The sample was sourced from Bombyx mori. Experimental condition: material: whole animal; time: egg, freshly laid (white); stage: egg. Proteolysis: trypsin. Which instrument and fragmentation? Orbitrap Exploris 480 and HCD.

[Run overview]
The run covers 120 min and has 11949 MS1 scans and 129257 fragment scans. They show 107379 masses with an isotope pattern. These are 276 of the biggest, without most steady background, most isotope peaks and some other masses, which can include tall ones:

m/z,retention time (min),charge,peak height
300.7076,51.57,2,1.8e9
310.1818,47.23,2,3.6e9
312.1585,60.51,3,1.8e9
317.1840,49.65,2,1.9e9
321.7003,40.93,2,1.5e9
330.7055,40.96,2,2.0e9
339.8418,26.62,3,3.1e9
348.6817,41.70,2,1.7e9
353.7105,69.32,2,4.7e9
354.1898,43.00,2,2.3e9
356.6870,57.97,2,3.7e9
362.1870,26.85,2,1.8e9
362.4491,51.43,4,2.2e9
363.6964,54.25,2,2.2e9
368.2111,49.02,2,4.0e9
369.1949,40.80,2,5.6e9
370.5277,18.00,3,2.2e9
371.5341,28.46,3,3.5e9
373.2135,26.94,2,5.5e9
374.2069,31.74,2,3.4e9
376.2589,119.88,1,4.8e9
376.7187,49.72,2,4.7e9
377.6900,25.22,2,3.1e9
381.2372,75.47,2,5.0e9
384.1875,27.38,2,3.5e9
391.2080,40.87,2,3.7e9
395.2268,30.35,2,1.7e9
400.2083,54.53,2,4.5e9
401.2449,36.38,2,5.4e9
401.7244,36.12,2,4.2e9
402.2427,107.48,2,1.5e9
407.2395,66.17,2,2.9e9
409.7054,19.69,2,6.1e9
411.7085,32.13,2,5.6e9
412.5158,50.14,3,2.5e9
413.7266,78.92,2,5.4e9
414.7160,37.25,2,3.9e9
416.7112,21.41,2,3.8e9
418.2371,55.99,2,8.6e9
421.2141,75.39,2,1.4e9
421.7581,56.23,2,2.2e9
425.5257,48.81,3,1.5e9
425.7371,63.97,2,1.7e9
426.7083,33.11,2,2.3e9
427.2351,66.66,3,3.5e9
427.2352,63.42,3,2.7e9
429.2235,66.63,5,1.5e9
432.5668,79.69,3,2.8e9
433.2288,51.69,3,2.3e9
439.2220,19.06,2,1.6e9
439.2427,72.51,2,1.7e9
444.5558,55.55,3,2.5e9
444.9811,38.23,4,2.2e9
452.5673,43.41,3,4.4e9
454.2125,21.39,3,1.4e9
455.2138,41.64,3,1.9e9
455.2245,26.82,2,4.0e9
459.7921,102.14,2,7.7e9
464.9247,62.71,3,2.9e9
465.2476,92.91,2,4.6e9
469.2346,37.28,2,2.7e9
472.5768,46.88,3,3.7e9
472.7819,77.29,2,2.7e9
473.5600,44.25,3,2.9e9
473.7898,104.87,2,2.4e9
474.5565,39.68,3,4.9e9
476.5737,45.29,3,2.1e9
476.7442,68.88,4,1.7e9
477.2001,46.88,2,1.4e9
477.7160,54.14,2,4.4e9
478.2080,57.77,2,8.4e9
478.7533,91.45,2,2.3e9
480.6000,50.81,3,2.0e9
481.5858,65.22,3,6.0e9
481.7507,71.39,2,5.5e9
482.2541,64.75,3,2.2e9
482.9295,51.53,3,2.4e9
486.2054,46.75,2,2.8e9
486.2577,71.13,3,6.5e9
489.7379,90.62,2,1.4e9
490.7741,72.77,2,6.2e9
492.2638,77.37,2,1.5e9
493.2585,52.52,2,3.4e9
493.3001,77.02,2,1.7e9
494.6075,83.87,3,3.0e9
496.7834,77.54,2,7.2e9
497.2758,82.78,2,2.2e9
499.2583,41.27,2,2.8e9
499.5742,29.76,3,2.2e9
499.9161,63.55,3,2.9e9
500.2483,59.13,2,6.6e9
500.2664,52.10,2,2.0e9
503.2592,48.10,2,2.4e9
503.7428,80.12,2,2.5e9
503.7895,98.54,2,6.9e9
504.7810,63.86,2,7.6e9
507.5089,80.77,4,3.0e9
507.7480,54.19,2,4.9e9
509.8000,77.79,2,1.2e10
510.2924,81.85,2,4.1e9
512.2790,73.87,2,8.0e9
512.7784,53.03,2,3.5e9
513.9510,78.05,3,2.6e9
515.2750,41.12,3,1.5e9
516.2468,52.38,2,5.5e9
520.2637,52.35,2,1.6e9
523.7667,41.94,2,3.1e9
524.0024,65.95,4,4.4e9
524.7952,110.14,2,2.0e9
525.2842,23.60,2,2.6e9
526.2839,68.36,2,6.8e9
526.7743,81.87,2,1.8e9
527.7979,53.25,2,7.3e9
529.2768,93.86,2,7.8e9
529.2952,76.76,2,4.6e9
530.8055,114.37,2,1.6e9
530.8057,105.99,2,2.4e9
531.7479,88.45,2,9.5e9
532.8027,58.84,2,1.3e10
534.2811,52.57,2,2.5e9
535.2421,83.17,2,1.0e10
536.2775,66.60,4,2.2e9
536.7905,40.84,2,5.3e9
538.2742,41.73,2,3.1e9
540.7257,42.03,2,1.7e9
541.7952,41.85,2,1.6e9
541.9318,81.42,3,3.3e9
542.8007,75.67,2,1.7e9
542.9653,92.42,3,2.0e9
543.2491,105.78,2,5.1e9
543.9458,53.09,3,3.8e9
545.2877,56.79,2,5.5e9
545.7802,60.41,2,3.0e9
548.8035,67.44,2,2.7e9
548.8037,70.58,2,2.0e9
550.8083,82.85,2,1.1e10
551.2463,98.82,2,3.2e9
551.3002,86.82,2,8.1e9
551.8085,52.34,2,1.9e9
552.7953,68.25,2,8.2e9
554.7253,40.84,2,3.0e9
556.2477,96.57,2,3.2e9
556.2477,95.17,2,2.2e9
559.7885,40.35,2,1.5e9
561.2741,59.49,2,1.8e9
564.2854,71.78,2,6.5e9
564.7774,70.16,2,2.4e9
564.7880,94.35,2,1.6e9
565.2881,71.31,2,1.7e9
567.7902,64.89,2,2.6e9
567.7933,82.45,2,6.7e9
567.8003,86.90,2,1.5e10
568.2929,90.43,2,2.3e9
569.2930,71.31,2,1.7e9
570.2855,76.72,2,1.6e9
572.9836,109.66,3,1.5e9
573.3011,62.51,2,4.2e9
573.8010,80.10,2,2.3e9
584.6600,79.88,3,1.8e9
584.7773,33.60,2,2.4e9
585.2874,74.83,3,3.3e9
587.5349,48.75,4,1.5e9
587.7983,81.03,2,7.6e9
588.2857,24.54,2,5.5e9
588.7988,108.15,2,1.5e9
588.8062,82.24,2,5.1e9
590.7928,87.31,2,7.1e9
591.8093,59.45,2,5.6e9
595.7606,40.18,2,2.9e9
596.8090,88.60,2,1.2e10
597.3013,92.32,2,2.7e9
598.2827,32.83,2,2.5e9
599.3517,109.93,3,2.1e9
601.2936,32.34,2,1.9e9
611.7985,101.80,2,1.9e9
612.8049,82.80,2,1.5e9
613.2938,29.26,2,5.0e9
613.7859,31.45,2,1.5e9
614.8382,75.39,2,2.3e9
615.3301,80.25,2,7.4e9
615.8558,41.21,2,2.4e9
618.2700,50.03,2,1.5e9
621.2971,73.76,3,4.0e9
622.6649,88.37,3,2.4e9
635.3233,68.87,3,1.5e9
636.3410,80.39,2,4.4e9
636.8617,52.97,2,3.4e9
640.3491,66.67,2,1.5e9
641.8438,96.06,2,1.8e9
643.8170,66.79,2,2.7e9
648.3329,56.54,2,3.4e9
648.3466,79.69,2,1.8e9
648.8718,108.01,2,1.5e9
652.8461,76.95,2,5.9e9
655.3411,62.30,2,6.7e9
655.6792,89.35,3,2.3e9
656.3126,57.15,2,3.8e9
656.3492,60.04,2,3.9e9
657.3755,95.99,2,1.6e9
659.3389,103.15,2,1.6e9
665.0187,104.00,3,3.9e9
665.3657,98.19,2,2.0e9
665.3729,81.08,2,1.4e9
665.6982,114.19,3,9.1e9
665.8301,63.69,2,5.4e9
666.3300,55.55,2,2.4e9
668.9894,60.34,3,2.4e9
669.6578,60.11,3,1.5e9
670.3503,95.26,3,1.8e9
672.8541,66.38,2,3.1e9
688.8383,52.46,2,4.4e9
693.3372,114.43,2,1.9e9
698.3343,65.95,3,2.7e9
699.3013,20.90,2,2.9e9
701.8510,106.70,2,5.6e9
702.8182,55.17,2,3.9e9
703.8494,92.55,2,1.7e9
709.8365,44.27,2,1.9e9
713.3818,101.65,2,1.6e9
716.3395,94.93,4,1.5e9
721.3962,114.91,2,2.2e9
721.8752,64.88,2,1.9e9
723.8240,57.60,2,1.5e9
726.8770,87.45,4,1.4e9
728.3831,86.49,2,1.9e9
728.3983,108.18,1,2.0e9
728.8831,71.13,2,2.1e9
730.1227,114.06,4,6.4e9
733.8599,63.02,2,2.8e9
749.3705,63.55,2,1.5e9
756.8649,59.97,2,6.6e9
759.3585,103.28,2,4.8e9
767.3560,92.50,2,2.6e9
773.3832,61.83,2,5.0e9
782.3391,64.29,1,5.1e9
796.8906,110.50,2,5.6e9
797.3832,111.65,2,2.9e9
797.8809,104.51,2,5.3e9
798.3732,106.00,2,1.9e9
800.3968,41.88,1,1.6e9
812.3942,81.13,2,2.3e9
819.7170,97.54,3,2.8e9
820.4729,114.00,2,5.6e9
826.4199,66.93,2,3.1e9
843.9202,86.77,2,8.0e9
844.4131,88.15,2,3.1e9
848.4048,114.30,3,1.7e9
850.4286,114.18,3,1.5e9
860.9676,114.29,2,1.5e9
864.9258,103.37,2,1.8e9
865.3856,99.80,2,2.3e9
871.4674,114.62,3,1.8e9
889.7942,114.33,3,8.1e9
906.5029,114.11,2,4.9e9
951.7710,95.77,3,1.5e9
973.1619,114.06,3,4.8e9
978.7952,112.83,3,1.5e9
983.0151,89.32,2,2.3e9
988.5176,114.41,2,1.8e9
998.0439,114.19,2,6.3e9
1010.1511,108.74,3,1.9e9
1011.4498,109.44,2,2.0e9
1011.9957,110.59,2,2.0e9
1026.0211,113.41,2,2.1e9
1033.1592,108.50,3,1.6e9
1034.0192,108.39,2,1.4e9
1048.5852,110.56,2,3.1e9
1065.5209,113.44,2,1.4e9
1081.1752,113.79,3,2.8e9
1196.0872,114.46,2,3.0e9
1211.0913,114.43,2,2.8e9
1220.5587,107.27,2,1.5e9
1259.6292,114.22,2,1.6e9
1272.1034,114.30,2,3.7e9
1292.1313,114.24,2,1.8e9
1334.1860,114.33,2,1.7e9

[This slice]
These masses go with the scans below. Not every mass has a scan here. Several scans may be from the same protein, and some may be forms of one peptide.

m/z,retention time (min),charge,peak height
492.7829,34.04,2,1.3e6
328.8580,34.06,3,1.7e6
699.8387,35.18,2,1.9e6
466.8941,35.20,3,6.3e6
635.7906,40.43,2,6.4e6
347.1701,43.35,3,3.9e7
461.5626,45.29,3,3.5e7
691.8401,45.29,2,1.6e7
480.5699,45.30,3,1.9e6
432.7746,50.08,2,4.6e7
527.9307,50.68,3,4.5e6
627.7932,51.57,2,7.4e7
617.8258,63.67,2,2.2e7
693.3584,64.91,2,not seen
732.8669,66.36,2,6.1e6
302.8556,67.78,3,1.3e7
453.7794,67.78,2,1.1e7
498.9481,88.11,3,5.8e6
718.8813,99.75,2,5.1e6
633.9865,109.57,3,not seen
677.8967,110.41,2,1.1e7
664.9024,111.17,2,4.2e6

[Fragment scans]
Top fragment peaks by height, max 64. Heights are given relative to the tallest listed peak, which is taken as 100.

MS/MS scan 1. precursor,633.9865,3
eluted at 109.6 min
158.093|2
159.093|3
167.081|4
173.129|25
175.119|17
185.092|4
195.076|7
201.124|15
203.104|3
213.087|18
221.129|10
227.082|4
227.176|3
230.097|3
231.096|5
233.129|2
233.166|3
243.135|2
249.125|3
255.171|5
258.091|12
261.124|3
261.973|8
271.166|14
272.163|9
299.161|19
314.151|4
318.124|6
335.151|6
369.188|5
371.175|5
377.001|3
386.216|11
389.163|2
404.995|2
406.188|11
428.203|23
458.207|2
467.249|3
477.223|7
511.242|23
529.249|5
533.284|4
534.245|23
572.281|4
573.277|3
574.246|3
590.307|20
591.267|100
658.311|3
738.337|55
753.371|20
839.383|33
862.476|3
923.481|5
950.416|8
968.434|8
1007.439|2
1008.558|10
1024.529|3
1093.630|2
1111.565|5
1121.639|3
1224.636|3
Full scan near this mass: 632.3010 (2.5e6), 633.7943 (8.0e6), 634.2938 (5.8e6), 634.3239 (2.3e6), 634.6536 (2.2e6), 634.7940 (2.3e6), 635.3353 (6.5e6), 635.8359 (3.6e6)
Candidate: SIAFPC[Carbamidomethyl]ISTGIYGFPNR (secure)
Protein: LRP16 protein (732954, Q1HPZ5)
What each peak is:
* 158.093 = y1-NH3
* 173.129 = a2
* 175.119 = y1
* 201.124 = b2
* 272.163 = b3
* 369.188 = y3-NH3
* 371.175 = internal PC[Carbamidomethyl]I
* 386.216 = y3
* 458.207 = internal PC[Carbamidomethyl]IS
* 533.284 = y4
* 573.277 = y5-NH3
* 590.307 = y5
* 658.311 = b6-H2O
* 753.371 = y6
* 923.481 = y8
* 1024.529 = y9
* 1111.565 = y10
* 1224.636 = y11

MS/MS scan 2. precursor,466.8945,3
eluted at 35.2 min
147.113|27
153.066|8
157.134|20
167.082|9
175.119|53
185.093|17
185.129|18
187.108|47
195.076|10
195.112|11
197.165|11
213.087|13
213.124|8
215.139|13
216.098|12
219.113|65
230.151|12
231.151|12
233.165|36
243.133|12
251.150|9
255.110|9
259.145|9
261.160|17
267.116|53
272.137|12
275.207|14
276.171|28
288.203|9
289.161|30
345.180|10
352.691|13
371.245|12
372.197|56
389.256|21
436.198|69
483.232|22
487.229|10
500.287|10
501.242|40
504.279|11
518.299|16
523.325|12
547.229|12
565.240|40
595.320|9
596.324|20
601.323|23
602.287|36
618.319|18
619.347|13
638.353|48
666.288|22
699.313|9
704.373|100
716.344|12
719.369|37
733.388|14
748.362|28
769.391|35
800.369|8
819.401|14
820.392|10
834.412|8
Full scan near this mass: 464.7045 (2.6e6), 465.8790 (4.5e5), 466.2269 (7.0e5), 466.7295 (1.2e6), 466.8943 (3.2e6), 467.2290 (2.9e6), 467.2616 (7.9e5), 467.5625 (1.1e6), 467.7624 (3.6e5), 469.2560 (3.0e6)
Candidate: KFLETNTEM[Oxidation]NR (secure)
Protein: LRP16 protein (732954, Q1HPZ5)
What each peak is:
* 175.119 = y1
* 259.145 = b2-NH3
* 272.137 = y2-NH3
* 276.171 = b2
* 289.161 = y2
* 371.245 = b3-H2O
* 372.197 = y3-CH4SO
* 389.256 = b3
* 436.198 = y3
* 500.287 = b4-H2O
* 501.242 = y4-CH4SO
* 518.299 = b4
* 547.229 = y4-H2O
* 565.240 = y4
* 602.287 = y5-CH4SO
* 619.347 = b5
* 666.288 = y5
* 733.388 = b6

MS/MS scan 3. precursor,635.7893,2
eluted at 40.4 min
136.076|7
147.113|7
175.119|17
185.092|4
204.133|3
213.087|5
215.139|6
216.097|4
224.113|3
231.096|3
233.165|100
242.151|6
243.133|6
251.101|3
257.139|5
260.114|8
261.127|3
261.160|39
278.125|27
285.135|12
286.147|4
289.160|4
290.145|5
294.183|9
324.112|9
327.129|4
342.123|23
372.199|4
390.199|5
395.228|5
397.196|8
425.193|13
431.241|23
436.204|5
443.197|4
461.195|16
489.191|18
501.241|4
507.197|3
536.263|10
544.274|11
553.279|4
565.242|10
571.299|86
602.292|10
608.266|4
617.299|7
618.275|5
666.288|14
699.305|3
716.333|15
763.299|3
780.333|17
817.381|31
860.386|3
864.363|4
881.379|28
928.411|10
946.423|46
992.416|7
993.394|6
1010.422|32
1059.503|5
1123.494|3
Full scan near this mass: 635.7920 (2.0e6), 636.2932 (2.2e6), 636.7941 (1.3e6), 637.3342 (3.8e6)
Relative to scan 2, this peptide measures about 128.10 Da lighter. Recurring here: that scan's y1, y2, y3, y4 and y5. Shifted by that mass: scan 2's b3 to 261.160 (b2 here), b4 to 390.199 (b3 here).
Candidate: FLETNTEM[Oxidation]NR (secure)
Protein: LRP16 protein (732954, Q1HPZ5)
What each peak is:
* 175.119 = y1
* 213.087 = internal ET-H2O
* 215.139 = internal LE-CO
* 216.097 = internal TN
* 231.096 = internal ET
* 233.165 = a2
* 243.133 = internal LE
* 261.160 = b2
* 289.160 = y2
* 372.199 = y3-CH4SO
* 390.199 = b3
* 436.204 = y3
* 501.241 = y4-CH4SO
* 565.242 = y4
* 602.292 = y5-CH4SO
* 666.288 = y5
* 716.333 = y6-CH4SO
* 763.299 = y6-NH3
* 780.333 = y6
* 817.381 = b7-H2O
* 864.363 = y7-NH3
* 881.379 = y7
* 946.423 = y8-CH4SO
* 992.416 = y8-H2O
* 993.394 = y8-NH3
* 1010.422 = y8
* 1059.503 = y9-CH4SO
* 1123.494 = y9

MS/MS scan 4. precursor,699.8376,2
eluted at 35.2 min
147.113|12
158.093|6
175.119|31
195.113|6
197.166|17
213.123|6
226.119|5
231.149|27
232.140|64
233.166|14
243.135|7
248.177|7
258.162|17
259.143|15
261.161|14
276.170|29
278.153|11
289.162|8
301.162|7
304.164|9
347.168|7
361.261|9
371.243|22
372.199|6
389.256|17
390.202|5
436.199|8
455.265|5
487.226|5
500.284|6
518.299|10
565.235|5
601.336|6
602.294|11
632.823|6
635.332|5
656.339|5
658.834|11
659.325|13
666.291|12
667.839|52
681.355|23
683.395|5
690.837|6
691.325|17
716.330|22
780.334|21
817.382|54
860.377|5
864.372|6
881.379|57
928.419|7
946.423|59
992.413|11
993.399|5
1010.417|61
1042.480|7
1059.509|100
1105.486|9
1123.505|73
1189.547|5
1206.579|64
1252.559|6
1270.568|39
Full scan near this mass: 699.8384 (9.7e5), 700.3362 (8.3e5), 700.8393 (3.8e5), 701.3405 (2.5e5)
Same neutral mass as scan 2, at another charge and at about the same time. Shared peaks include that scan's b2, b3, b4, y1, y2, y3, y4 and y5.
Candidate: KFLETNTEM[Oxidation]NR (secure)
Protein: LRP16 protein (732954, Q1HPZ5)
What each peak is:
* 158.093 = y1-NH3
* 175.119 = y1
* 233.166 = internal FL-CO
* 243.135 = internal LE
* 248.177 = a2
* 258.162 = b2-H2O
* 259.143 = b2-NH3
* 261.161 = internal FL
* 276.170 = b2
* 289.162 = y2
* 361.261 = a3
* 371.243 = b3-H2O
* 372.199 = y3-CH4SO
* 389.256 = b3
* 390.202 = internal FLE
* 436.199 = y3
* 500.284 = b4-H2O
* 518.299 = b4
* 565.235 = y4
* 601.336 = b5-H2O
* 602.294 = y5-CH4SO
* 666.291 = y5
* 667.839 = precursor-CH4SO 2+
* 690.837 = precursor-H2O 2+
* 691.325 = precursor-NH3 2+
* 716.330 = y6-CH4SO
* 780.334 = y6
* 817.382 = y7-CH4SO
* 881.379 = y7
* 946.423 = y8-CH4SO
* 992.413 = y8-H2O
* 993.399 = y8-NH3
* 1010.417 = y8
* 1059.509 = y9-CH4SO
* 1105.486 = y9-H2O
* 1123.505 = y9
* 1206.579 = y10-CH4SO
* 1252.559 = y10-H2O
* 1270.568 = y10

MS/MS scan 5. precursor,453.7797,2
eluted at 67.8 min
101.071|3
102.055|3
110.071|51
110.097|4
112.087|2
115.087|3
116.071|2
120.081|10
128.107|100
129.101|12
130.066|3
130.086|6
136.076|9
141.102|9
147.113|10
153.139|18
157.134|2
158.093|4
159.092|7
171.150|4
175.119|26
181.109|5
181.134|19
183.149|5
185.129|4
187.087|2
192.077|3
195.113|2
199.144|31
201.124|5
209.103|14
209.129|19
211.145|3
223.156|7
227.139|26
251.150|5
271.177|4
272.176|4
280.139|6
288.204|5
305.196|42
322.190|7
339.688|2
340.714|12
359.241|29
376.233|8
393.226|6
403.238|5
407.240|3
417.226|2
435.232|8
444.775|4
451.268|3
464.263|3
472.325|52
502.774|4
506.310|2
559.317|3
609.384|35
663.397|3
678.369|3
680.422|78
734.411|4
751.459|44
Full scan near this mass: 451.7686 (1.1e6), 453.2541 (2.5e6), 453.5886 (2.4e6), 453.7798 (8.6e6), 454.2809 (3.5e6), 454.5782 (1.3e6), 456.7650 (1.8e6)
Candidate: [Acetyl]-LAAHIALR (probable)
Protein: LRP16 protein (732954, Q1HPZ5)
What each peak is:
* 110.071 = imm H
* 112.087 = imm R-NH3
* 128.107 = a1
* 157.134 = internal IA-CO
* 158.093 = y1-NH3
* 175.119 = y1
* 181.109 = internal AH-CO
* 185.129 = internal IA
* 199.144 = a2
* 209.103 = internal AH
* 209.129 = b2-H2O
* 223.156 = internal HI-CO
* 227.139 = b2
* 251.150 = internal HI
* 271.177 = y2-NH3
* 280.139 = internal AAH
* 288.204 = y2
* 305.196 = y5 2+
* 322.190 = internal AHI
* 340.714 = y6 2+
* 359.241 = y3
* 376.233 = y7 2+
* 393.226 = internal AAHI
* 407.240 = a4
* 417.226 = b4-H2O
* 435.232 = b4
* 444.775 = precursor-H2O 2+
* 472.325 = y4
* 609.384 = y5
* 663.397 = y6-NH3
* 680.422 = y6
* 751.459 = y7

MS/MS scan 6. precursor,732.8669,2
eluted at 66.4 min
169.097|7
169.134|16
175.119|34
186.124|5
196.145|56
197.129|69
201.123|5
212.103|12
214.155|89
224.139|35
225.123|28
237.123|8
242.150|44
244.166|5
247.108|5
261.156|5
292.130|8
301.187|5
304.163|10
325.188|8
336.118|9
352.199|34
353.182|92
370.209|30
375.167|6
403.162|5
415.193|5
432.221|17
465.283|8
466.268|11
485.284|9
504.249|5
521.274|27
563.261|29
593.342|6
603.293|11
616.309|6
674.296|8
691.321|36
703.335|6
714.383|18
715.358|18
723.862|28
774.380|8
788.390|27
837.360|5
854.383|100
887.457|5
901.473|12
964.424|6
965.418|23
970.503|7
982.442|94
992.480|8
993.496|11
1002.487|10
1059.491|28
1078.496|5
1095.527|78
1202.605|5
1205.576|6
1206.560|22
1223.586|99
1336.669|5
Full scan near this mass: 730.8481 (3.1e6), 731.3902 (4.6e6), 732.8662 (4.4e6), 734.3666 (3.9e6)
Candidate: QIQLQYQMQER (secure)
Protein: Plasminogen receptor (KT) (A0A8R1WK77)
What each peak is:
* 175.119 = y1
* 214.155 = a2
* 224.139 = b2-H2O
* 225.123 = b2-NH3
* 242.150 = b2
* 292.130 = internal QY
* 304.163 = y2
* 352.199 = b3-H2O
* 353.182 = b3-NH3
* 370.209 = b3
* 415.193 = y3-NH3
* 432.221 = y3
* 465.283 = b4-H2O
* 466.268 = b4-NH3
* 563.261 = y4
* 593.342 = b5-H2O
* 603.293 = y9-H2O 2+
* 674.296 = y5-NH3
* 691.321 = y5
* 723.862 = precursor-H2O 2+
* 837.360 = y6-NH3
* 854.383 = y6
* 964.424 = y7-H2O
* 965.418 = y7-NH3
* 982.442 = y7
* 1078.496 = y8-NH3
* 1095.527 = y8
* 1205.576 = y9-H2O
* 1206.560 = y9-NH3
* 1223.586 = y9
* 1336.669 = y10

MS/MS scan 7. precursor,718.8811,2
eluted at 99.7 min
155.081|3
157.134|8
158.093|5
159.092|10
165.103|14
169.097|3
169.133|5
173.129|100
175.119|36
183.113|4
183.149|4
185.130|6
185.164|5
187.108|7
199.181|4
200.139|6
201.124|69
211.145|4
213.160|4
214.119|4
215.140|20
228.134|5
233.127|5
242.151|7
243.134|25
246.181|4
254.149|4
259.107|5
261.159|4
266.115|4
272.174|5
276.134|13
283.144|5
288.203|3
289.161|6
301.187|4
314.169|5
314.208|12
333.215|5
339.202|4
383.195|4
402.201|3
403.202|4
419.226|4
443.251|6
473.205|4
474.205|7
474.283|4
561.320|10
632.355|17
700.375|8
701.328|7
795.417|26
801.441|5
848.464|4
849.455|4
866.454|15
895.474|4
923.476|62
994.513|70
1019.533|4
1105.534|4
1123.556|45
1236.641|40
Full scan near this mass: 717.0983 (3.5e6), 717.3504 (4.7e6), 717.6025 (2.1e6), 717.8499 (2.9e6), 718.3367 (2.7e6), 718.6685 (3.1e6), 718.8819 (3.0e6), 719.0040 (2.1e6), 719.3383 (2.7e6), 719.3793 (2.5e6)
Candidate: TVLEAGAYASWLR (secure)
Protein: Signal recognition particle subunit SRP68 (SRP68, Q0N2R7)
What each peak is:
* 158.093 = y1-NH3
* 159.092 = imm W
* 173.129 = a2
* 175.119 = y1
* 183.113 = b2-H2O
* 185.164 = internal VL-CO
* 201.124 = b2
* 213.160 = internal VL
* 215.140 = internal LE-CO
* 243.134 = internal LE
* 288.203 = y2
* 314.169 = internal LEA
* 314.208 = b3
* 443.251 = b4
* 474.283 = y3
* 561.320 = y4
* 632.355 = y5
* 795.417 = y6
* 866.454 = y7
* 923.476 = y8
* 994.513 = y9
* 1123.556 = y10
* 1236.641 = y11

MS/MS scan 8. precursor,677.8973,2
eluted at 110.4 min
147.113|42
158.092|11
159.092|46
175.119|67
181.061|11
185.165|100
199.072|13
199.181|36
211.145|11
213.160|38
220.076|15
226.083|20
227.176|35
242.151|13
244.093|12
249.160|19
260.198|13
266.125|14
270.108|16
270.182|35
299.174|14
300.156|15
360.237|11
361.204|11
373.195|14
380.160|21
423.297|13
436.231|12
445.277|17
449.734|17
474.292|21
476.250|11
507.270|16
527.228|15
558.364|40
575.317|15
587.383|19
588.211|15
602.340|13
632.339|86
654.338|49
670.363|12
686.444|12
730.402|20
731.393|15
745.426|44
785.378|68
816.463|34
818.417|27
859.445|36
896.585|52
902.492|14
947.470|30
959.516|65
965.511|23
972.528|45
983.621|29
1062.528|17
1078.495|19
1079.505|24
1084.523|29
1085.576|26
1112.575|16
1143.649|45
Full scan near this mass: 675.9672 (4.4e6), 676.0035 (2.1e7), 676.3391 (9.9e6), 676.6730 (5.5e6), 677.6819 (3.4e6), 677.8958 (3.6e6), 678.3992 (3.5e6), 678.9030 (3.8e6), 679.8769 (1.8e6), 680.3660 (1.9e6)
Candidate: GVLLLELQQWR (secure)
Protein: Signal recognition particle subunit SRP68 (SRP68, Q0N2R7)
What each peak is:
* 158.092 = y1-NH3
* 159.092 = imm W
* 175.119 = y1
* 270.182 = b3
* 730.402 = y5
* 859.445 = y6
* 972.528 = y7
Probably co-isolated: HQAVAFMLADMAIGVETAR [z=3] - b2 266.125, b4 436.231, y4 476.250, b5 507.270, y5 575.317, y6 632.339, b6 654.338, y7 745.426, b7 785.378, y8 816.463, y10 1062.528, b10 1084.523

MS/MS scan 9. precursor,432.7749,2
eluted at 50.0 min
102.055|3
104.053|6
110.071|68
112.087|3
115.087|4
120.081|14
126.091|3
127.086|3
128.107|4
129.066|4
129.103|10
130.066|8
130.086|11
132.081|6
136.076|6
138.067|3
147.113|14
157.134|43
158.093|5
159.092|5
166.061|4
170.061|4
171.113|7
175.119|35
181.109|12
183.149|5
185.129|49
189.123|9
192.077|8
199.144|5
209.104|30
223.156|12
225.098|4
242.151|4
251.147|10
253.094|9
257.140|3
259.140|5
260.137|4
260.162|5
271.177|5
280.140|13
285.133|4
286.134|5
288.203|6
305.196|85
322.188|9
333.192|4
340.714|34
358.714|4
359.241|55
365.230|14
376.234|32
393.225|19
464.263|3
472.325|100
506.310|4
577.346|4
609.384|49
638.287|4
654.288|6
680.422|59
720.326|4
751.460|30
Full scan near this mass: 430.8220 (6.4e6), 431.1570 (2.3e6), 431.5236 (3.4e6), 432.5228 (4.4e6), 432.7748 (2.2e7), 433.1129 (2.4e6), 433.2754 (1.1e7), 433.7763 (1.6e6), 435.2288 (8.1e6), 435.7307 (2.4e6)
Against scan 5, the neutral mass is about 42.01 Da lighter. Shared peaks include that scan's y3, y4, y5, y5 2+, y6, y6 2+, y7 and y7 2+. Shifted by that mass: scan 5's b2 to 185.129, b4 to 393.225.
Candidate: LAAHIALR (secure)
Protein: LRP16 protein (732954, Q1HPZ5)
What each peak is:
* 110.071 = imm H
* 112.087 = imm R-NH3
* 157.134 = a2
* 158.093 = y1-NH3
* 175.119 = y1
* 181.109 = internal AH-CO
* 185.129 = b2
* 209.104 = internal AH
* 271.177 = y2-NH3
* 280.140 = internal AAH
* 288.203 = y2
* 305.196 = y5 2+
* 322.188 = internal AHI
* 340.714 = y6 2+
* 359.241 = y3
* 365.230 = a4
* 376.234 = y7 2+
* 393.225 = b4
* 472.325 = y4
* 506.310 = b5
* 577.346 = b6
* 609.384 = y5
* 680.422 = y6
* 751.460 = y7

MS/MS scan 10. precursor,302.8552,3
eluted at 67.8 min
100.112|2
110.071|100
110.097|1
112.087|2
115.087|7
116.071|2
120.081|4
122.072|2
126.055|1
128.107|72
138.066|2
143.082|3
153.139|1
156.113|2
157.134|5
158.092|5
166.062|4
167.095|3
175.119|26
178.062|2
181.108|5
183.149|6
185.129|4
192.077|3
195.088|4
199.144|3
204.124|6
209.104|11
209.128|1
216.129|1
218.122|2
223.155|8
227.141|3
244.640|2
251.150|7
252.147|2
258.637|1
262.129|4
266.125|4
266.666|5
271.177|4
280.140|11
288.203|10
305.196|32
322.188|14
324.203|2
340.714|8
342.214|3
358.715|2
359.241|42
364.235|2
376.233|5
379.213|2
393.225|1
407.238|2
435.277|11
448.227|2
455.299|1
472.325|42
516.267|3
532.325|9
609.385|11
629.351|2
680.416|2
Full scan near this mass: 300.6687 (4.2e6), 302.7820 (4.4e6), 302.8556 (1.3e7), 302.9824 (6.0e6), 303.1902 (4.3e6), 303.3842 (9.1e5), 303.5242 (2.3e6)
Same neutral mass as scan 5, in a different charge state and at about the same time. Shared peaks include scan 5's y2, y3, y4, y5, y5 2+, y6, y6 2+ and y7 2+.
Candidate: [Acetyl]-LAAHIALR (probable)
Protein: LRP16 protein (732954, Q1HPZ5)
What each peak is:
* 110.071 = imm H
* 112.087 = imm R-NH3
* 115.087 = internal AA-CO
* 128.107 = a1
* 143.082 = internal AA
* 157.134 = internal IA-CO
* 158.092 = y1-NH3
* 175.119 = y1
* 181.108 = internal AH-CO
* 185.129 = internal IA
* 199.144 = a2
* 209.104 = internal AH
* 209.128 = b2-H2O
* 218.122 = b4 2+
* 223.155 = internal HI-CO
* 227.141 = b2
* 251.150 = internal HI
* 271.177 = y2-NH3
* 280.140 = internal AAH
* 288.203 = y2
* 305.196 = y5 2+
* 322.188 = internal AHI
* 340.714 = y6 2+
* 342.214 = y3-NH3
* 359.241 = y3
* 376.233 = y7 2+
* 393.225 = internal AAHI
* 455.299 = y4-NH3
* 472.325 = y4
* 609.385 = y5
* 680.416 = y6

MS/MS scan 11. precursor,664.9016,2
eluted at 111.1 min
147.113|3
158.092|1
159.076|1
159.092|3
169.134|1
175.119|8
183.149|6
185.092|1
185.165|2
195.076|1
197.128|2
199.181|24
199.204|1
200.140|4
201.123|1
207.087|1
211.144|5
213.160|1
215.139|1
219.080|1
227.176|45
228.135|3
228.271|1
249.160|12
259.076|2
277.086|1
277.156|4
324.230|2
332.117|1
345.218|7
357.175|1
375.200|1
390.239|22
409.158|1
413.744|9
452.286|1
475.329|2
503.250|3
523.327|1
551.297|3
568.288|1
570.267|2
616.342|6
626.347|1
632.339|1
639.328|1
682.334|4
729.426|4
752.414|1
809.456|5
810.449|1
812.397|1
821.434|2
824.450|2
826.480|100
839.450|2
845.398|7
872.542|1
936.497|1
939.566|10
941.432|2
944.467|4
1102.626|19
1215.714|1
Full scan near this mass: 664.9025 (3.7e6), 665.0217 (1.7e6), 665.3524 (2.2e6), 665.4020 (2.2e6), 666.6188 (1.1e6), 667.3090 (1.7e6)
Candidate: LLYIPLLQAER (secure)
Protein: Signal recognition particle subunit SRP68 (SRP68, Q0N2R7)
What each peak is:
* 158.092 = y1-NH3
* 175.119 = y1
* 183.149 = internal IP-CO
* 199.181 = a2
* 211.144 = internal IP
* 227.176 = b2
* 249.160 = internal LY-CO
* 277.156 = internal LY
* 324.230 = internal IPL
* 375.200 = y3
* 390.239 = b3
* 413.744 = y7 2+
* 452.286 = internal PLLQ
* 523.327 = internal PLLQA
* 616.342 = y5
* 729.426 = y6
* 809.456 = y7-NH3
* 826.480 = y7
* 939.566 = y8
* 1102.626 = y9
* 1215.714 = y10

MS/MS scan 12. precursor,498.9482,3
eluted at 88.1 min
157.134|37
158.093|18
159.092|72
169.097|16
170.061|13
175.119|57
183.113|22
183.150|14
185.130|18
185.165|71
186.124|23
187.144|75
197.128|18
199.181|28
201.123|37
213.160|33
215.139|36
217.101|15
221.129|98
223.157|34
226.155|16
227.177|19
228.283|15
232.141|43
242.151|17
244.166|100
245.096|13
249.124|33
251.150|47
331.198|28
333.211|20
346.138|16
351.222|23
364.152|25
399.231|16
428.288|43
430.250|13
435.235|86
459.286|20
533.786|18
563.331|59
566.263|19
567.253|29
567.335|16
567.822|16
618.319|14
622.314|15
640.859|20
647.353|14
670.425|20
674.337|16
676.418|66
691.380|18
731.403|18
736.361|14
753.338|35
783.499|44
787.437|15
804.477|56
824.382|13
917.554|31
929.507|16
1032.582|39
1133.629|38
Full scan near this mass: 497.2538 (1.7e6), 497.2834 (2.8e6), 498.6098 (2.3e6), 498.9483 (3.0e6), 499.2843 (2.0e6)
Candidate: ITFTDLQLKPYR (secure)
Protein: RING-type domain-containing protein (A0A8R2M360)
What each peak is:
* 158.093 = y1-NH3
* 175.119 = y1
* 187.144 = a2
* 197.128 = b2-H2O
* 215.139 = b2
* 346.138 = internal FTD-H2O
* 364.152 = internal FTD
* 435.235 = y3
* 459.286 = y7 2+
* 563.331 = y4
* 640.859 = y10 2+
* 676.418 = y5
* 691.380 = y11 2+
* 787.437 = y6-NH3
* 804.477 = y6
* 917.554 = y7
* 1032.582 = y8
* 1133.629 = y9

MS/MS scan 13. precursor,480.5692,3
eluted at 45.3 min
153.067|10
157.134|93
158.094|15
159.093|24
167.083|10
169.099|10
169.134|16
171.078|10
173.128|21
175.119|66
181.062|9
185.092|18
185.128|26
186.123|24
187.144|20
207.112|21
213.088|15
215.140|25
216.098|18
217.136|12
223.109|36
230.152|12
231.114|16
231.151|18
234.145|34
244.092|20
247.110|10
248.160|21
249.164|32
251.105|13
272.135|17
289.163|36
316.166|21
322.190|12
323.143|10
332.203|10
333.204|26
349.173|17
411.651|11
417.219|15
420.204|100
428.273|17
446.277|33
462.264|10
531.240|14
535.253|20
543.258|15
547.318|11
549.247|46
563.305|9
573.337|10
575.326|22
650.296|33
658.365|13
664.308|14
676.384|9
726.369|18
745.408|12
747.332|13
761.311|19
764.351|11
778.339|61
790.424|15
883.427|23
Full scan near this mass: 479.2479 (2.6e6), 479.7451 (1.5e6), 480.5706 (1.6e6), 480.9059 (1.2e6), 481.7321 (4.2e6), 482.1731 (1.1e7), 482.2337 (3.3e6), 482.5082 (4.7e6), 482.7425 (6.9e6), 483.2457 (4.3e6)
Candidate: K[Carbamidomethyl]FLETNTEMNR (uncertain) or [Carbamidomethyl]-KFLETNTEMNR (outside chance)
The site of the modification is ambiguous.
Protein: LRP16 protein (732954, Q1HPZ5)
What each peak is for the leading candidate:
* 158.094 = y1-NH3
* 175.119 = y1
* 272.135 = y2-NH3
* 289.163 = y2
* 316.166 = b2-NH3
* 420.204 = y3
* 446.277 = b3
* 531.240 = y4-H2O
* 549.247 = y4
* 575.326 = b4
* 650.296 = y5
* 658.365 = b5-H2O

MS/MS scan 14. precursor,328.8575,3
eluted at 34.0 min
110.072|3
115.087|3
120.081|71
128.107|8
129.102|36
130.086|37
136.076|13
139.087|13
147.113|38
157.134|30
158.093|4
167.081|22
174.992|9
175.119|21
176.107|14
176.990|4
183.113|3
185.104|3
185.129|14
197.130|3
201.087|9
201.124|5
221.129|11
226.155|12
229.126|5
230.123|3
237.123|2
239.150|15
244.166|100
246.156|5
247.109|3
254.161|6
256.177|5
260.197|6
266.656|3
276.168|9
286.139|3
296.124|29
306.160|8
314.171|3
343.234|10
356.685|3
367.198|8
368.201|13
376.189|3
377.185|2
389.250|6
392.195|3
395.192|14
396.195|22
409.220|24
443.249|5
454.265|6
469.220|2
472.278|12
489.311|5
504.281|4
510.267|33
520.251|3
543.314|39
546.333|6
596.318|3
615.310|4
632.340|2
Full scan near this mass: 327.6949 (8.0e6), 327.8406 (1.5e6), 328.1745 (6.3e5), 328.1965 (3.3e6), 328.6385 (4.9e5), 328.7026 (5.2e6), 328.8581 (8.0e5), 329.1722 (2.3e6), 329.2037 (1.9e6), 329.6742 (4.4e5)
Candidate: VRPQDLTR (secure)
Protein: Signal recognition particle subunit SRP68 (SRP68, Q0N2R7)
What each peak is:
* 120.081 = b2-NH3 2+
* 158.093 = y1-NH3
* 175.119 = y1
* 239.150 = b2-NH3
* 256.177 = b2
* 276.168 = y2
* 356.685 = y6-NH3 2+
* 389.250 = y3
* 443.249 = y7 2+
* 504.281 = y4
* 596.318 = b5
* 615.310 = y5-NH3
* 632.340 = y5

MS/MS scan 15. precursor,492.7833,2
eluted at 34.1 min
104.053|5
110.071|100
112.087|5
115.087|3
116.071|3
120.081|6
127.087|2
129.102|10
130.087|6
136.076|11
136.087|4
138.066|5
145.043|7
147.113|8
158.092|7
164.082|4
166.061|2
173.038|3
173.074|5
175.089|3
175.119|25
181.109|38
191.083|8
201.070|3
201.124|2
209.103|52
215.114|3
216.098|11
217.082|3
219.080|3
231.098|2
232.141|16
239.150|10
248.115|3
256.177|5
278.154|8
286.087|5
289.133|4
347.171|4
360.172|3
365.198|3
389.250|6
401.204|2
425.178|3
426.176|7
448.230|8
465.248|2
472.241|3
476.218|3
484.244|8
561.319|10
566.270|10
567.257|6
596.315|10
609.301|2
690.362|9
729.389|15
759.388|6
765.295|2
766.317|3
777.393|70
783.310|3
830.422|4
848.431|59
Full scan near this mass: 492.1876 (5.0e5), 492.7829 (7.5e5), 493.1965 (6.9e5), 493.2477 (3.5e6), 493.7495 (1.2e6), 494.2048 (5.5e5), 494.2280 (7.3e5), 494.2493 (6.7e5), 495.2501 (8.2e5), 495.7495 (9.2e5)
The same neutral mass as scan 14, at another charge and at about the same time. Shared peaks include that scan's b2, b5, y1 and y3.
Candidate: VRPQDLTR (favoured)
Protein: Signal recognition particle subunit SRP68 (SRP68, Q0N2R7), if the peptide is right
What each peak is:
* 112.087 = imm R-NH3
* 158.092 = y1-NH3
* 175.119 = y1
* 232.141 = b4-H2O 2+
* 239.150 = b2-NH3
* 256.177 = b2
* 365.198 = y6 2+
* 389.250 = y3
* 596.315 = b5
* 729.389 = y6
Probably co-isolated: HASELAAMR [z=2] - b2 209.103, b4 425.178, y5 561.319, b6 609.301, y6 690.362, y7 777.393, y8 848.431

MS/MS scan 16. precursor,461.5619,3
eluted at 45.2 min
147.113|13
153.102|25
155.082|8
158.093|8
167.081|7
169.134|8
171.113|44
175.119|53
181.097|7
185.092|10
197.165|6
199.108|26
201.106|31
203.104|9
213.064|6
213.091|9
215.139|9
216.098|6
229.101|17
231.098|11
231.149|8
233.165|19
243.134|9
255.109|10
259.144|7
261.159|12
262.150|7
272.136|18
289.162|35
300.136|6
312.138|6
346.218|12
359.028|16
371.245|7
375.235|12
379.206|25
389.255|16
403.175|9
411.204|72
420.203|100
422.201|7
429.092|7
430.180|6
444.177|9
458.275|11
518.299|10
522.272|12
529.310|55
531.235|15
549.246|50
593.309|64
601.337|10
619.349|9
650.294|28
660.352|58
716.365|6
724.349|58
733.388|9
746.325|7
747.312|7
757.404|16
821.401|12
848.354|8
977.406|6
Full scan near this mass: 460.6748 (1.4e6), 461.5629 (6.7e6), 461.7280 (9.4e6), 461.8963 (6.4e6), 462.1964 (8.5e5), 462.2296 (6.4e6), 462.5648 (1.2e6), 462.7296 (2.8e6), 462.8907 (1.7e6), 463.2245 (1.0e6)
Compared with scan 4, this peptide measures about 16.00 Da lighter. Recurring here: that scan's b3, b4, y1 and y2. Moved by the same mass: scan 4's y3 to 420.203, y4 to 549.246, y5 to 650.294.
Candidate: KFLETNTEMNR (secure)
Protein: LRP16 protein (732954, Q1HPZ5)
What each peak is:
* 158.093 = y1-NH3
* 175.119 = y1
* 259.144 = b2-NH3
* 272.136 = y2-NH3
* 289.162 = y2
* 371.245 = b3-H2O
* 389.255 = b3
* 403.175 = y3-NH3
* 420.203 = y3
* 518.299 = b4
* 531.235 = y4-H2O
* 549.246 = y4
* 601.337 = b5-H2O
* 619.349 = b5
* 650.294 = y5
* 716.365 = b6-NH3
* 733.388 = b6
* 746.325 = y6-H2O
* 747.312 = y6-NH3
* 848.354 = y7-NH3
* 977.406 = y8-NH3
Probably co-isolated: TPMAM[Oxidation]LSR [z=2] - b2 199.108, y2 262.150, y3 375.235, y4 522.272, y5 593.309, y6 724.349, y7 821.401

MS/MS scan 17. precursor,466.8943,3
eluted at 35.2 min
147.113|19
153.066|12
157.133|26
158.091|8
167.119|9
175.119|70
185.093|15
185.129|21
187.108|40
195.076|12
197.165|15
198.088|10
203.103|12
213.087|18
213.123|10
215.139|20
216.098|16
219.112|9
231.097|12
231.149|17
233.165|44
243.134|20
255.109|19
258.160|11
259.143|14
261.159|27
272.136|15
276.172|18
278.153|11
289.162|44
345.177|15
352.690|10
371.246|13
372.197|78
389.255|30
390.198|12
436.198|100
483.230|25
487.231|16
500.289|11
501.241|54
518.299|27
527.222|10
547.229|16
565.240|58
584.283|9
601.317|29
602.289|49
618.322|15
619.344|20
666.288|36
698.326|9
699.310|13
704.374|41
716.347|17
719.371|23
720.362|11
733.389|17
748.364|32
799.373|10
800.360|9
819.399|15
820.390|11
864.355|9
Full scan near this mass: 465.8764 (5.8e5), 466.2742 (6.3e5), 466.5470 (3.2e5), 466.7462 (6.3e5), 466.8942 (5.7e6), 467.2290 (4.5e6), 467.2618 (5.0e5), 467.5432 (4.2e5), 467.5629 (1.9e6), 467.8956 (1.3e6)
The same neutral mass as scan 4, at another charge and at about the same time. Shared peaks include that scan's b2, b3, b4, y1, y2, y3, y4 and y5.
Candidate: KFLETNTEM[Oxidation]NR (secure)
Protein: LRP16 protein (732954, Q1HPZ5)
What each peak is:
* 158.091 = y1-NH3
* 175.119 = y1
* 258.160 = b2-H2O
* 259.143 = b2-NH3
* 272.136 = y2-NH3
* 276.172 = b2
* 289.162 = y2
* 371.246 = b3-H2O
* 372.197 = y3-CH4SO
* 389.255 = b3
* 436.198 = y3
* 500.289 = b4-H2O
* 501.241 = y4-CH4SO
* 518.299 = b4
* 547.229 = y4-H2O
* 565.240 = y4
* 602.289 = y5-CH4SO
* 619.344 = b5
* 666.288 = y5
* 733.389 = b6
* 864.355 = y7-NH3

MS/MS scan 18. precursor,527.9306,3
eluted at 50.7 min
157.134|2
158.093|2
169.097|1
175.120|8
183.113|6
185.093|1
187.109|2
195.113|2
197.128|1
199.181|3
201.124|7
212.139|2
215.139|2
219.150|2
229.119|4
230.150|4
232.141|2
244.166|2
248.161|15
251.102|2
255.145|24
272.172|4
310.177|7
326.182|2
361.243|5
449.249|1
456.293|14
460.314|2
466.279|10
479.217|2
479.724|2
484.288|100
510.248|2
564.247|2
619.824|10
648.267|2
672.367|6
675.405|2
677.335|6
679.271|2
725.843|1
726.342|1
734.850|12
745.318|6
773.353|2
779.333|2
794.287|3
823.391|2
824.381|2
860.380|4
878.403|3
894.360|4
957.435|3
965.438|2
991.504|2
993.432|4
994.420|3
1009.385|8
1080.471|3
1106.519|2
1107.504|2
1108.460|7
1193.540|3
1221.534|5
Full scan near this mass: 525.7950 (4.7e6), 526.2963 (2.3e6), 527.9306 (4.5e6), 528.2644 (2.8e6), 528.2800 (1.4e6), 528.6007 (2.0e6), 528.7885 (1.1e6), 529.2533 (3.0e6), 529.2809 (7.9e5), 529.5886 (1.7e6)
Candidate: LDDYREDSQVLTK (secure)
Protein: Signal recognition particle subunit SRP68 (SRP68, Q0N2R7)
What each peak is:
* 201.124 = a2
* 229.119 = b2
* 230.150 = y2-H2O
* 248.161 = y2
* 361.243 = y3
* 460.314 = y4
* 619.824 = y10 2+
* 675.405 = y6
* 677.335 = y11 2+
* 725.843 = y12-H2O 2+
* 726.342 = y12-NH3 2+
* 734.850 = y12 2+
* 994.420 = b8
* 1193.540 = a10
* 1221.534 = b10

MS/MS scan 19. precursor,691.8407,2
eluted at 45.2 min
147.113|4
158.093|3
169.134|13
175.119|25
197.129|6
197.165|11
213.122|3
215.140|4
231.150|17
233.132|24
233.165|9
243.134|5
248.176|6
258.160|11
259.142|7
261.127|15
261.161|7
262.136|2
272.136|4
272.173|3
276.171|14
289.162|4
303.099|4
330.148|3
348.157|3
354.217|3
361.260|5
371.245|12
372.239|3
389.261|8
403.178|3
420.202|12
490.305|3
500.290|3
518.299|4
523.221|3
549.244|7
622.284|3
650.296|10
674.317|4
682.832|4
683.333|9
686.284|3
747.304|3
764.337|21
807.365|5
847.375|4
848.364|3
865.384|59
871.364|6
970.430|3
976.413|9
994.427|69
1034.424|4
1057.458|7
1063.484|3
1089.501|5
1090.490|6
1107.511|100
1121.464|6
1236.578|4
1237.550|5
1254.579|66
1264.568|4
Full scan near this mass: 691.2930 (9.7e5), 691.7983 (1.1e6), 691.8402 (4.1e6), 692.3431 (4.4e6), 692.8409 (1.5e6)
Same neutral mass as scan 16, at another charge and at about the same time. Recurring here: that scan's b4, y1, y2, y3, y4 and y5.
Candidate: KFLETNTEMNR (secure)
Protein: LRP16 protein (732954, Q1HPZ5)
What each peak is:
* 158.093 = y1-NH3
* 175.119 = y1
* 215.140 = internal LE-CO
* 233.165 = internal FL-CO
* 243.134 = internal LE
* 248.176 = a2
* 258.160 = b2-H2O
* 259.142 = b2-NH3
* 261.161 = internal FL
* 272.136 = y2-NH3
* 276.171 = b2
* 289.162 = y2
* 361.260 = a3
* 371.245 = b3-H2O
* 403.178 = y3-NH3
* 420.202 = y3
* 490.305 = a4
* 500.290 = b4-H2O
* 518.299 = b4
* 549.244 = y4
* 650.296 = y5
* 682.832 = precursor-H2O 2+
* 683.333 = precursor-NH3 2+
* 747.304 = y6-NH3
* 764.337 = y6
* 847.375 = y7-H2O
* 848.364 = y7-NH3
* 865.384 = y7
* 976.413 = y8-H2O
* 994.427 = y8
* 1089.501 = y9-H2O
* 1090.490 = y9-NH3
* 1107.511 = y9
* 1236.578 = y10-H2O
* 1237.550 = y10-NH3
* 1254.579 = y10

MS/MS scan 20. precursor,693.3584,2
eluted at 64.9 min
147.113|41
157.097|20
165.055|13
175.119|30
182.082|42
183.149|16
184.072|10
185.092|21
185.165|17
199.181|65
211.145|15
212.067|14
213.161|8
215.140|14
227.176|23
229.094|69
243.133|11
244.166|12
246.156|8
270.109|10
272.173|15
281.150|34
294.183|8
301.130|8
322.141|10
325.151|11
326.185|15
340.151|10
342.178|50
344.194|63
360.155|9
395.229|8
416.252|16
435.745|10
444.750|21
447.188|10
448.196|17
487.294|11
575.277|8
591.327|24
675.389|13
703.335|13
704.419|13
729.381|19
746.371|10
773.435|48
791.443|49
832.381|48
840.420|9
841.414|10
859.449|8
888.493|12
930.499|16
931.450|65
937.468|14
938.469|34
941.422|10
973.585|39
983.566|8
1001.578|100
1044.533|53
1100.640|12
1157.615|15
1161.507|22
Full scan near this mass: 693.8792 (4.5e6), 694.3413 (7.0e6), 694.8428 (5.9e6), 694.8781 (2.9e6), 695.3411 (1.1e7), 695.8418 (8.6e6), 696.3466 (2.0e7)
Candidate: NNLLVEQAEEAR (secure)
Protein: Signal recognition particle subunit SRP68 (SRP68, Q0N2R7)
What each peak is:
* 175.119 = y1
* 212.067 = b2-NH3
* 229.094 = b2
* 246.156 = y2
* 325.151 = b3-NH3
* 342.178 = b3
* 575.277 = y5
* 703.335 = y6
* 832.381 = y7
* 931.450 = y8
* 1044.533 = y9
* 1157.615 = y10

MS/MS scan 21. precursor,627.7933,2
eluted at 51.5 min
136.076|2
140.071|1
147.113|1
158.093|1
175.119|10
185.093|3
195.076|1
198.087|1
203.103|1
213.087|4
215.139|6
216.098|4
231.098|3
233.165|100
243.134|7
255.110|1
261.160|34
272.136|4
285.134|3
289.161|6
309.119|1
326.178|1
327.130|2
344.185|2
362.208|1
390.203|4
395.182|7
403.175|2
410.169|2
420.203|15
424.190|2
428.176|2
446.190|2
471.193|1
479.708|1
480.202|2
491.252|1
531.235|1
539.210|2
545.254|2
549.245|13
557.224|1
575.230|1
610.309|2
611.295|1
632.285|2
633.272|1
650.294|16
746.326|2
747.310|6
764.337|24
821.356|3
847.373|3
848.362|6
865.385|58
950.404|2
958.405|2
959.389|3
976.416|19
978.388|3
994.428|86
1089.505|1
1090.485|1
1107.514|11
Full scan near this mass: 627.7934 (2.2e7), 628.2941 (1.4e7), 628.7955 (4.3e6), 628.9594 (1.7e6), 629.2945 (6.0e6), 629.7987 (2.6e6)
Relative to scan 3, this peptide measures about 15.99 Da lighter. Shared peaks include scan 3's b2, b3, y1 and y2. Moved by the same mass: scan 3's y3 to 420.203, y4 to 549.245, y5 to 650.294, y6 to 764.337, y7 to 865.385.
Candidate: FLETNTEMNR (secure)
Protein: LRP16 protein (732954, Q1HPZ5)
What each peak is:
* 158.093 = y1-NH3
* 175.119 = y1
* 198.087 = internal TN-H2O
* 203.103 = internal ET-CO
* 213.087 = internal ET-H2O
* 215.139 = internal LE-CO
* 216.098 = internal TN
* 231.098 = internal ET
* 233.165 = a2
* 243.134 = internal LE
* 261.160 = b2
* 272.136 = y2-NH3
* 289.161 = y2
* 344.185 = internal LET
* 362.208 = a3
* 390.203 = b3
* 403.175 = y3-NH3
* 420.203 = y3
* 424.190 = y7-H2O 2+
* 446.190 = internal ETNT
* 491.252 = b4
* 531.235 = y4-H2O
* 545.254 = y9-H2O 2+
* 549.245 = y4
* 632.285 = y5-H2O
* 633.272 = y5-NH3
* 650.294 = y5
* 746.326 = y6-H2O
* 747.310 = y6-NH3
* 764.337 = y6
* 847.373 = y7-H2O
* 848.362 = y7-NH3
* 865.385 = y7
* 976.416 = y8-H2O
* 994.428 = y8
* 1089.505 = y9-H2O
* 1090.485 = y9-NH3
* 1107.514 = y9

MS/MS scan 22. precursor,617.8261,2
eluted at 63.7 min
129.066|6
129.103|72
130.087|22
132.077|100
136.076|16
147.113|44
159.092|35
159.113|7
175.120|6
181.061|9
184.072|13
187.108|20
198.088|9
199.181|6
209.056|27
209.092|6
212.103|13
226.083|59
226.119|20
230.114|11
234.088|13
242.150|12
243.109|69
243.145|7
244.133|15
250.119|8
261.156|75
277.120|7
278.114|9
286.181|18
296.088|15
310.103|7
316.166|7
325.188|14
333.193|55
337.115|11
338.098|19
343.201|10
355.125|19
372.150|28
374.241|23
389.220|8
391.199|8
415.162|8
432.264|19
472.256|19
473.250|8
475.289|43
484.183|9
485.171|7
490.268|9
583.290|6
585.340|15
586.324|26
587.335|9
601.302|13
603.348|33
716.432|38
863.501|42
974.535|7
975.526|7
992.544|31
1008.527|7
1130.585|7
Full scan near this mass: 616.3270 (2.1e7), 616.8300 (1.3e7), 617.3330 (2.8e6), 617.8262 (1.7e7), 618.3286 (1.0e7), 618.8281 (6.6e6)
Candidate: NQEFLQTINK (secure)
Protein: Plasminogen receptor (KT) (A0A8R1WK77)
What each peak is:
* 129.103 = y1-H2O
* 130.087 = y1-NH3
* 147.113 = y1
* 212.103 = internal QT-H2O
* 226.083 = b2-NH3
* 230.114 = internal QT
* 242.150 = internal LQ
* 243.109 = b2
* 243.145 = y2-H2O
* 244.133 = y2-NH3
* 261.156 = y2
* 277.120 = internal EF
* 325.188 = internal LQT-H2O
* 343.201 = internal LQT
* 355.125 = b3-NH3
* 372.150 = b3
* 374.241 = y3
* 389.220 = internal FLQ
* 475.289 = y4
* 490.268 = internal FLQT
* 585.340 = y5-H2O
* 586.324 = y5-NH3
* 603.348 = y5
* 716.432 = y6
* 863.501 = y7
* 974.535 = y8-H2O
* 975.526 = y8-NH3
* 992.544 = y8

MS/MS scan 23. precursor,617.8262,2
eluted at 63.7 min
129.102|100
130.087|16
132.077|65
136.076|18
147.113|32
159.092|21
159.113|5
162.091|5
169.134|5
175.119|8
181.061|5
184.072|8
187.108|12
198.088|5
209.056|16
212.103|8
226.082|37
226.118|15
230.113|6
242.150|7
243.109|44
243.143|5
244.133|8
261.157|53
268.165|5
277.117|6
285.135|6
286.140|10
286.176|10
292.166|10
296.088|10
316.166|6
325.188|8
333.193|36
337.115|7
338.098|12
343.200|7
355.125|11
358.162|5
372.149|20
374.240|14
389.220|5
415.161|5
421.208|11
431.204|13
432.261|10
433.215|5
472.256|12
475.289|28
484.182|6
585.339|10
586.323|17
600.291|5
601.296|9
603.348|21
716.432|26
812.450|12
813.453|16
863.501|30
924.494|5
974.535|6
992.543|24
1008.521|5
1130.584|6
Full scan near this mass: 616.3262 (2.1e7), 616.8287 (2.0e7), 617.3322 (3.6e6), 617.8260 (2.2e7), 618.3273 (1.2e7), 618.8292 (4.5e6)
Same precursor as scan 22 and at about the same time. The peaks in common include that scan's y1, y2, y3, y4, y5, y6, y7 and y8.
Candidate: NQEFLQTINK (secure)
Protein: Plasminogen receptor (KT) (A0A8R1WK77)
What each peak is:
* 129.102 = y1-H2O
* 130.087 = y1-NH3
* 147.113 = y1
* 212.103 = internal QT-H2O
* 226.082 = b2-NH3
* 230.113 = internal QT
* 242.150 = internal LQ
* 243.109 = b2
* 244.133 = y2-NH3
* 261.157 = y2
* 277.117 = internal EF
* 325.188 = internal LQT-H2O
* 343.200 = internal LQT
* 355.125 = b3-NH3
* 372.149 = b3
* 374.240 = y3
* 389.220 = internal FLQ
* 475.289 = y4
* 585.339 = y5-H2O
* 586.323 = y5-NH3
* 603.348 = y5
* 716.432 = y6
* 863.501 = y7
* 974.535 = y8-H2O
* 992.543 = y8

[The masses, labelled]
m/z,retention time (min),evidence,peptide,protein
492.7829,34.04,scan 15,VRPQDLTR (uncertain),"SRP68, if the peptide is right"
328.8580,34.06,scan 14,VRPQDLTR,SRP68
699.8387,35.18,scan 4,KFLETNTEM[Oxidation]NR,LRP16 protein (Q1HPZ5)
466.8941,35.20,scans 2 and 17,KFLETNTEM[Oxidation]NR,LRP16 protein (Q1HPZ5)
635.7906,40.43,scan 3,FLETNTEM[Oxidation]NR,LRP16 protein (Q1HPZ5)
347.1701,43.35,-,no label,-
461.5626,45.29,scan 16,KFLETNTEMNR,LRP16 protein (Q1HPZ5)
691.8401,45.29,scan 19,KFLETNTEMNR,LRP16 protein (Q1HPZ5)
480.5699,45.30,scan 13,K[Carbamidomethyl]FLETNTEMNR (site uncertain),LRP16 protein (Q1HPZ5)
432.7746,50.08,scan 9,LAAHIALR,LRP16 protein (Q1HPZ5)
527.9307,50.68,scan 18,LDDYREDSQVLTK,SRP68
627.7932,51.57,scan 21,FLETNTEMNR,LRP16 protein (Q1HPZ5)
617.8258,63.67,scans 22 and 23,NQEFLQTINK,Plasminogen receptor (KT) (A0A8R1WK77)
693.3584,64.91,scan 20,NNLLVEQAEEAR,SRP68
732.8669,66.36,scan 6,QIQLQYQMQER,Plasminogen receptor (KT) (A0A8R1WK77)
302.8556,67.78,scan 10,[Acetyl]-LAAHIALR,LRP16 protein (Q1HPZ5)
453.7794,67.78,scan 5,[Acetyl]-LAAHIALR,LRP16 protein (Q1HPZ5)
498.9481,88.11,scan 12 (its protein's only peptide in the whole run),ITFTDLQLKPYR,RING-type domain-containing protein (A0A8R2M360) (rests on one peptide)
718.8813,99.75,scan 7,TVLEAGAYASWLR,SRP68
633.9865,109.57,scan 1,SIAFPC[Carbamidomethyl]ISTGIYGFPNR,LRP16 protein (Q1HPZ5)
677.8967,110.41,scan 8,GVLLLELQQWR,SRP68
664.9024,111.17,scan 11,LLYIPLLQAER,SRP68

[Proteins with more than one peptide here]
- Scans 1, 2, 3, 4, 5, 9, 10, 13, 16, 17, 19 and 21: 4 peptides of LRP16 protein (732954, Q1HPZ5). These scans cover residues 212-236 and 240-250 of its 275 residues.
- Scans 6, 22 and 23: 2 peptides of Plasminogen receptor (KT) (A0A8R1WK77). These scans cover residues 16-25 and 31-41 of its 152 residues.
- Scans 7, 8, 11, 14, 18 and 20: 6 peptides of Signal recognition particle subunit SRP68 (SRP68, Q0N2R7). These scans cover residues 99-109, 159-182, 362-373, 384-391 and 523-535 of its 599 residues. Scan 15 may belong here too.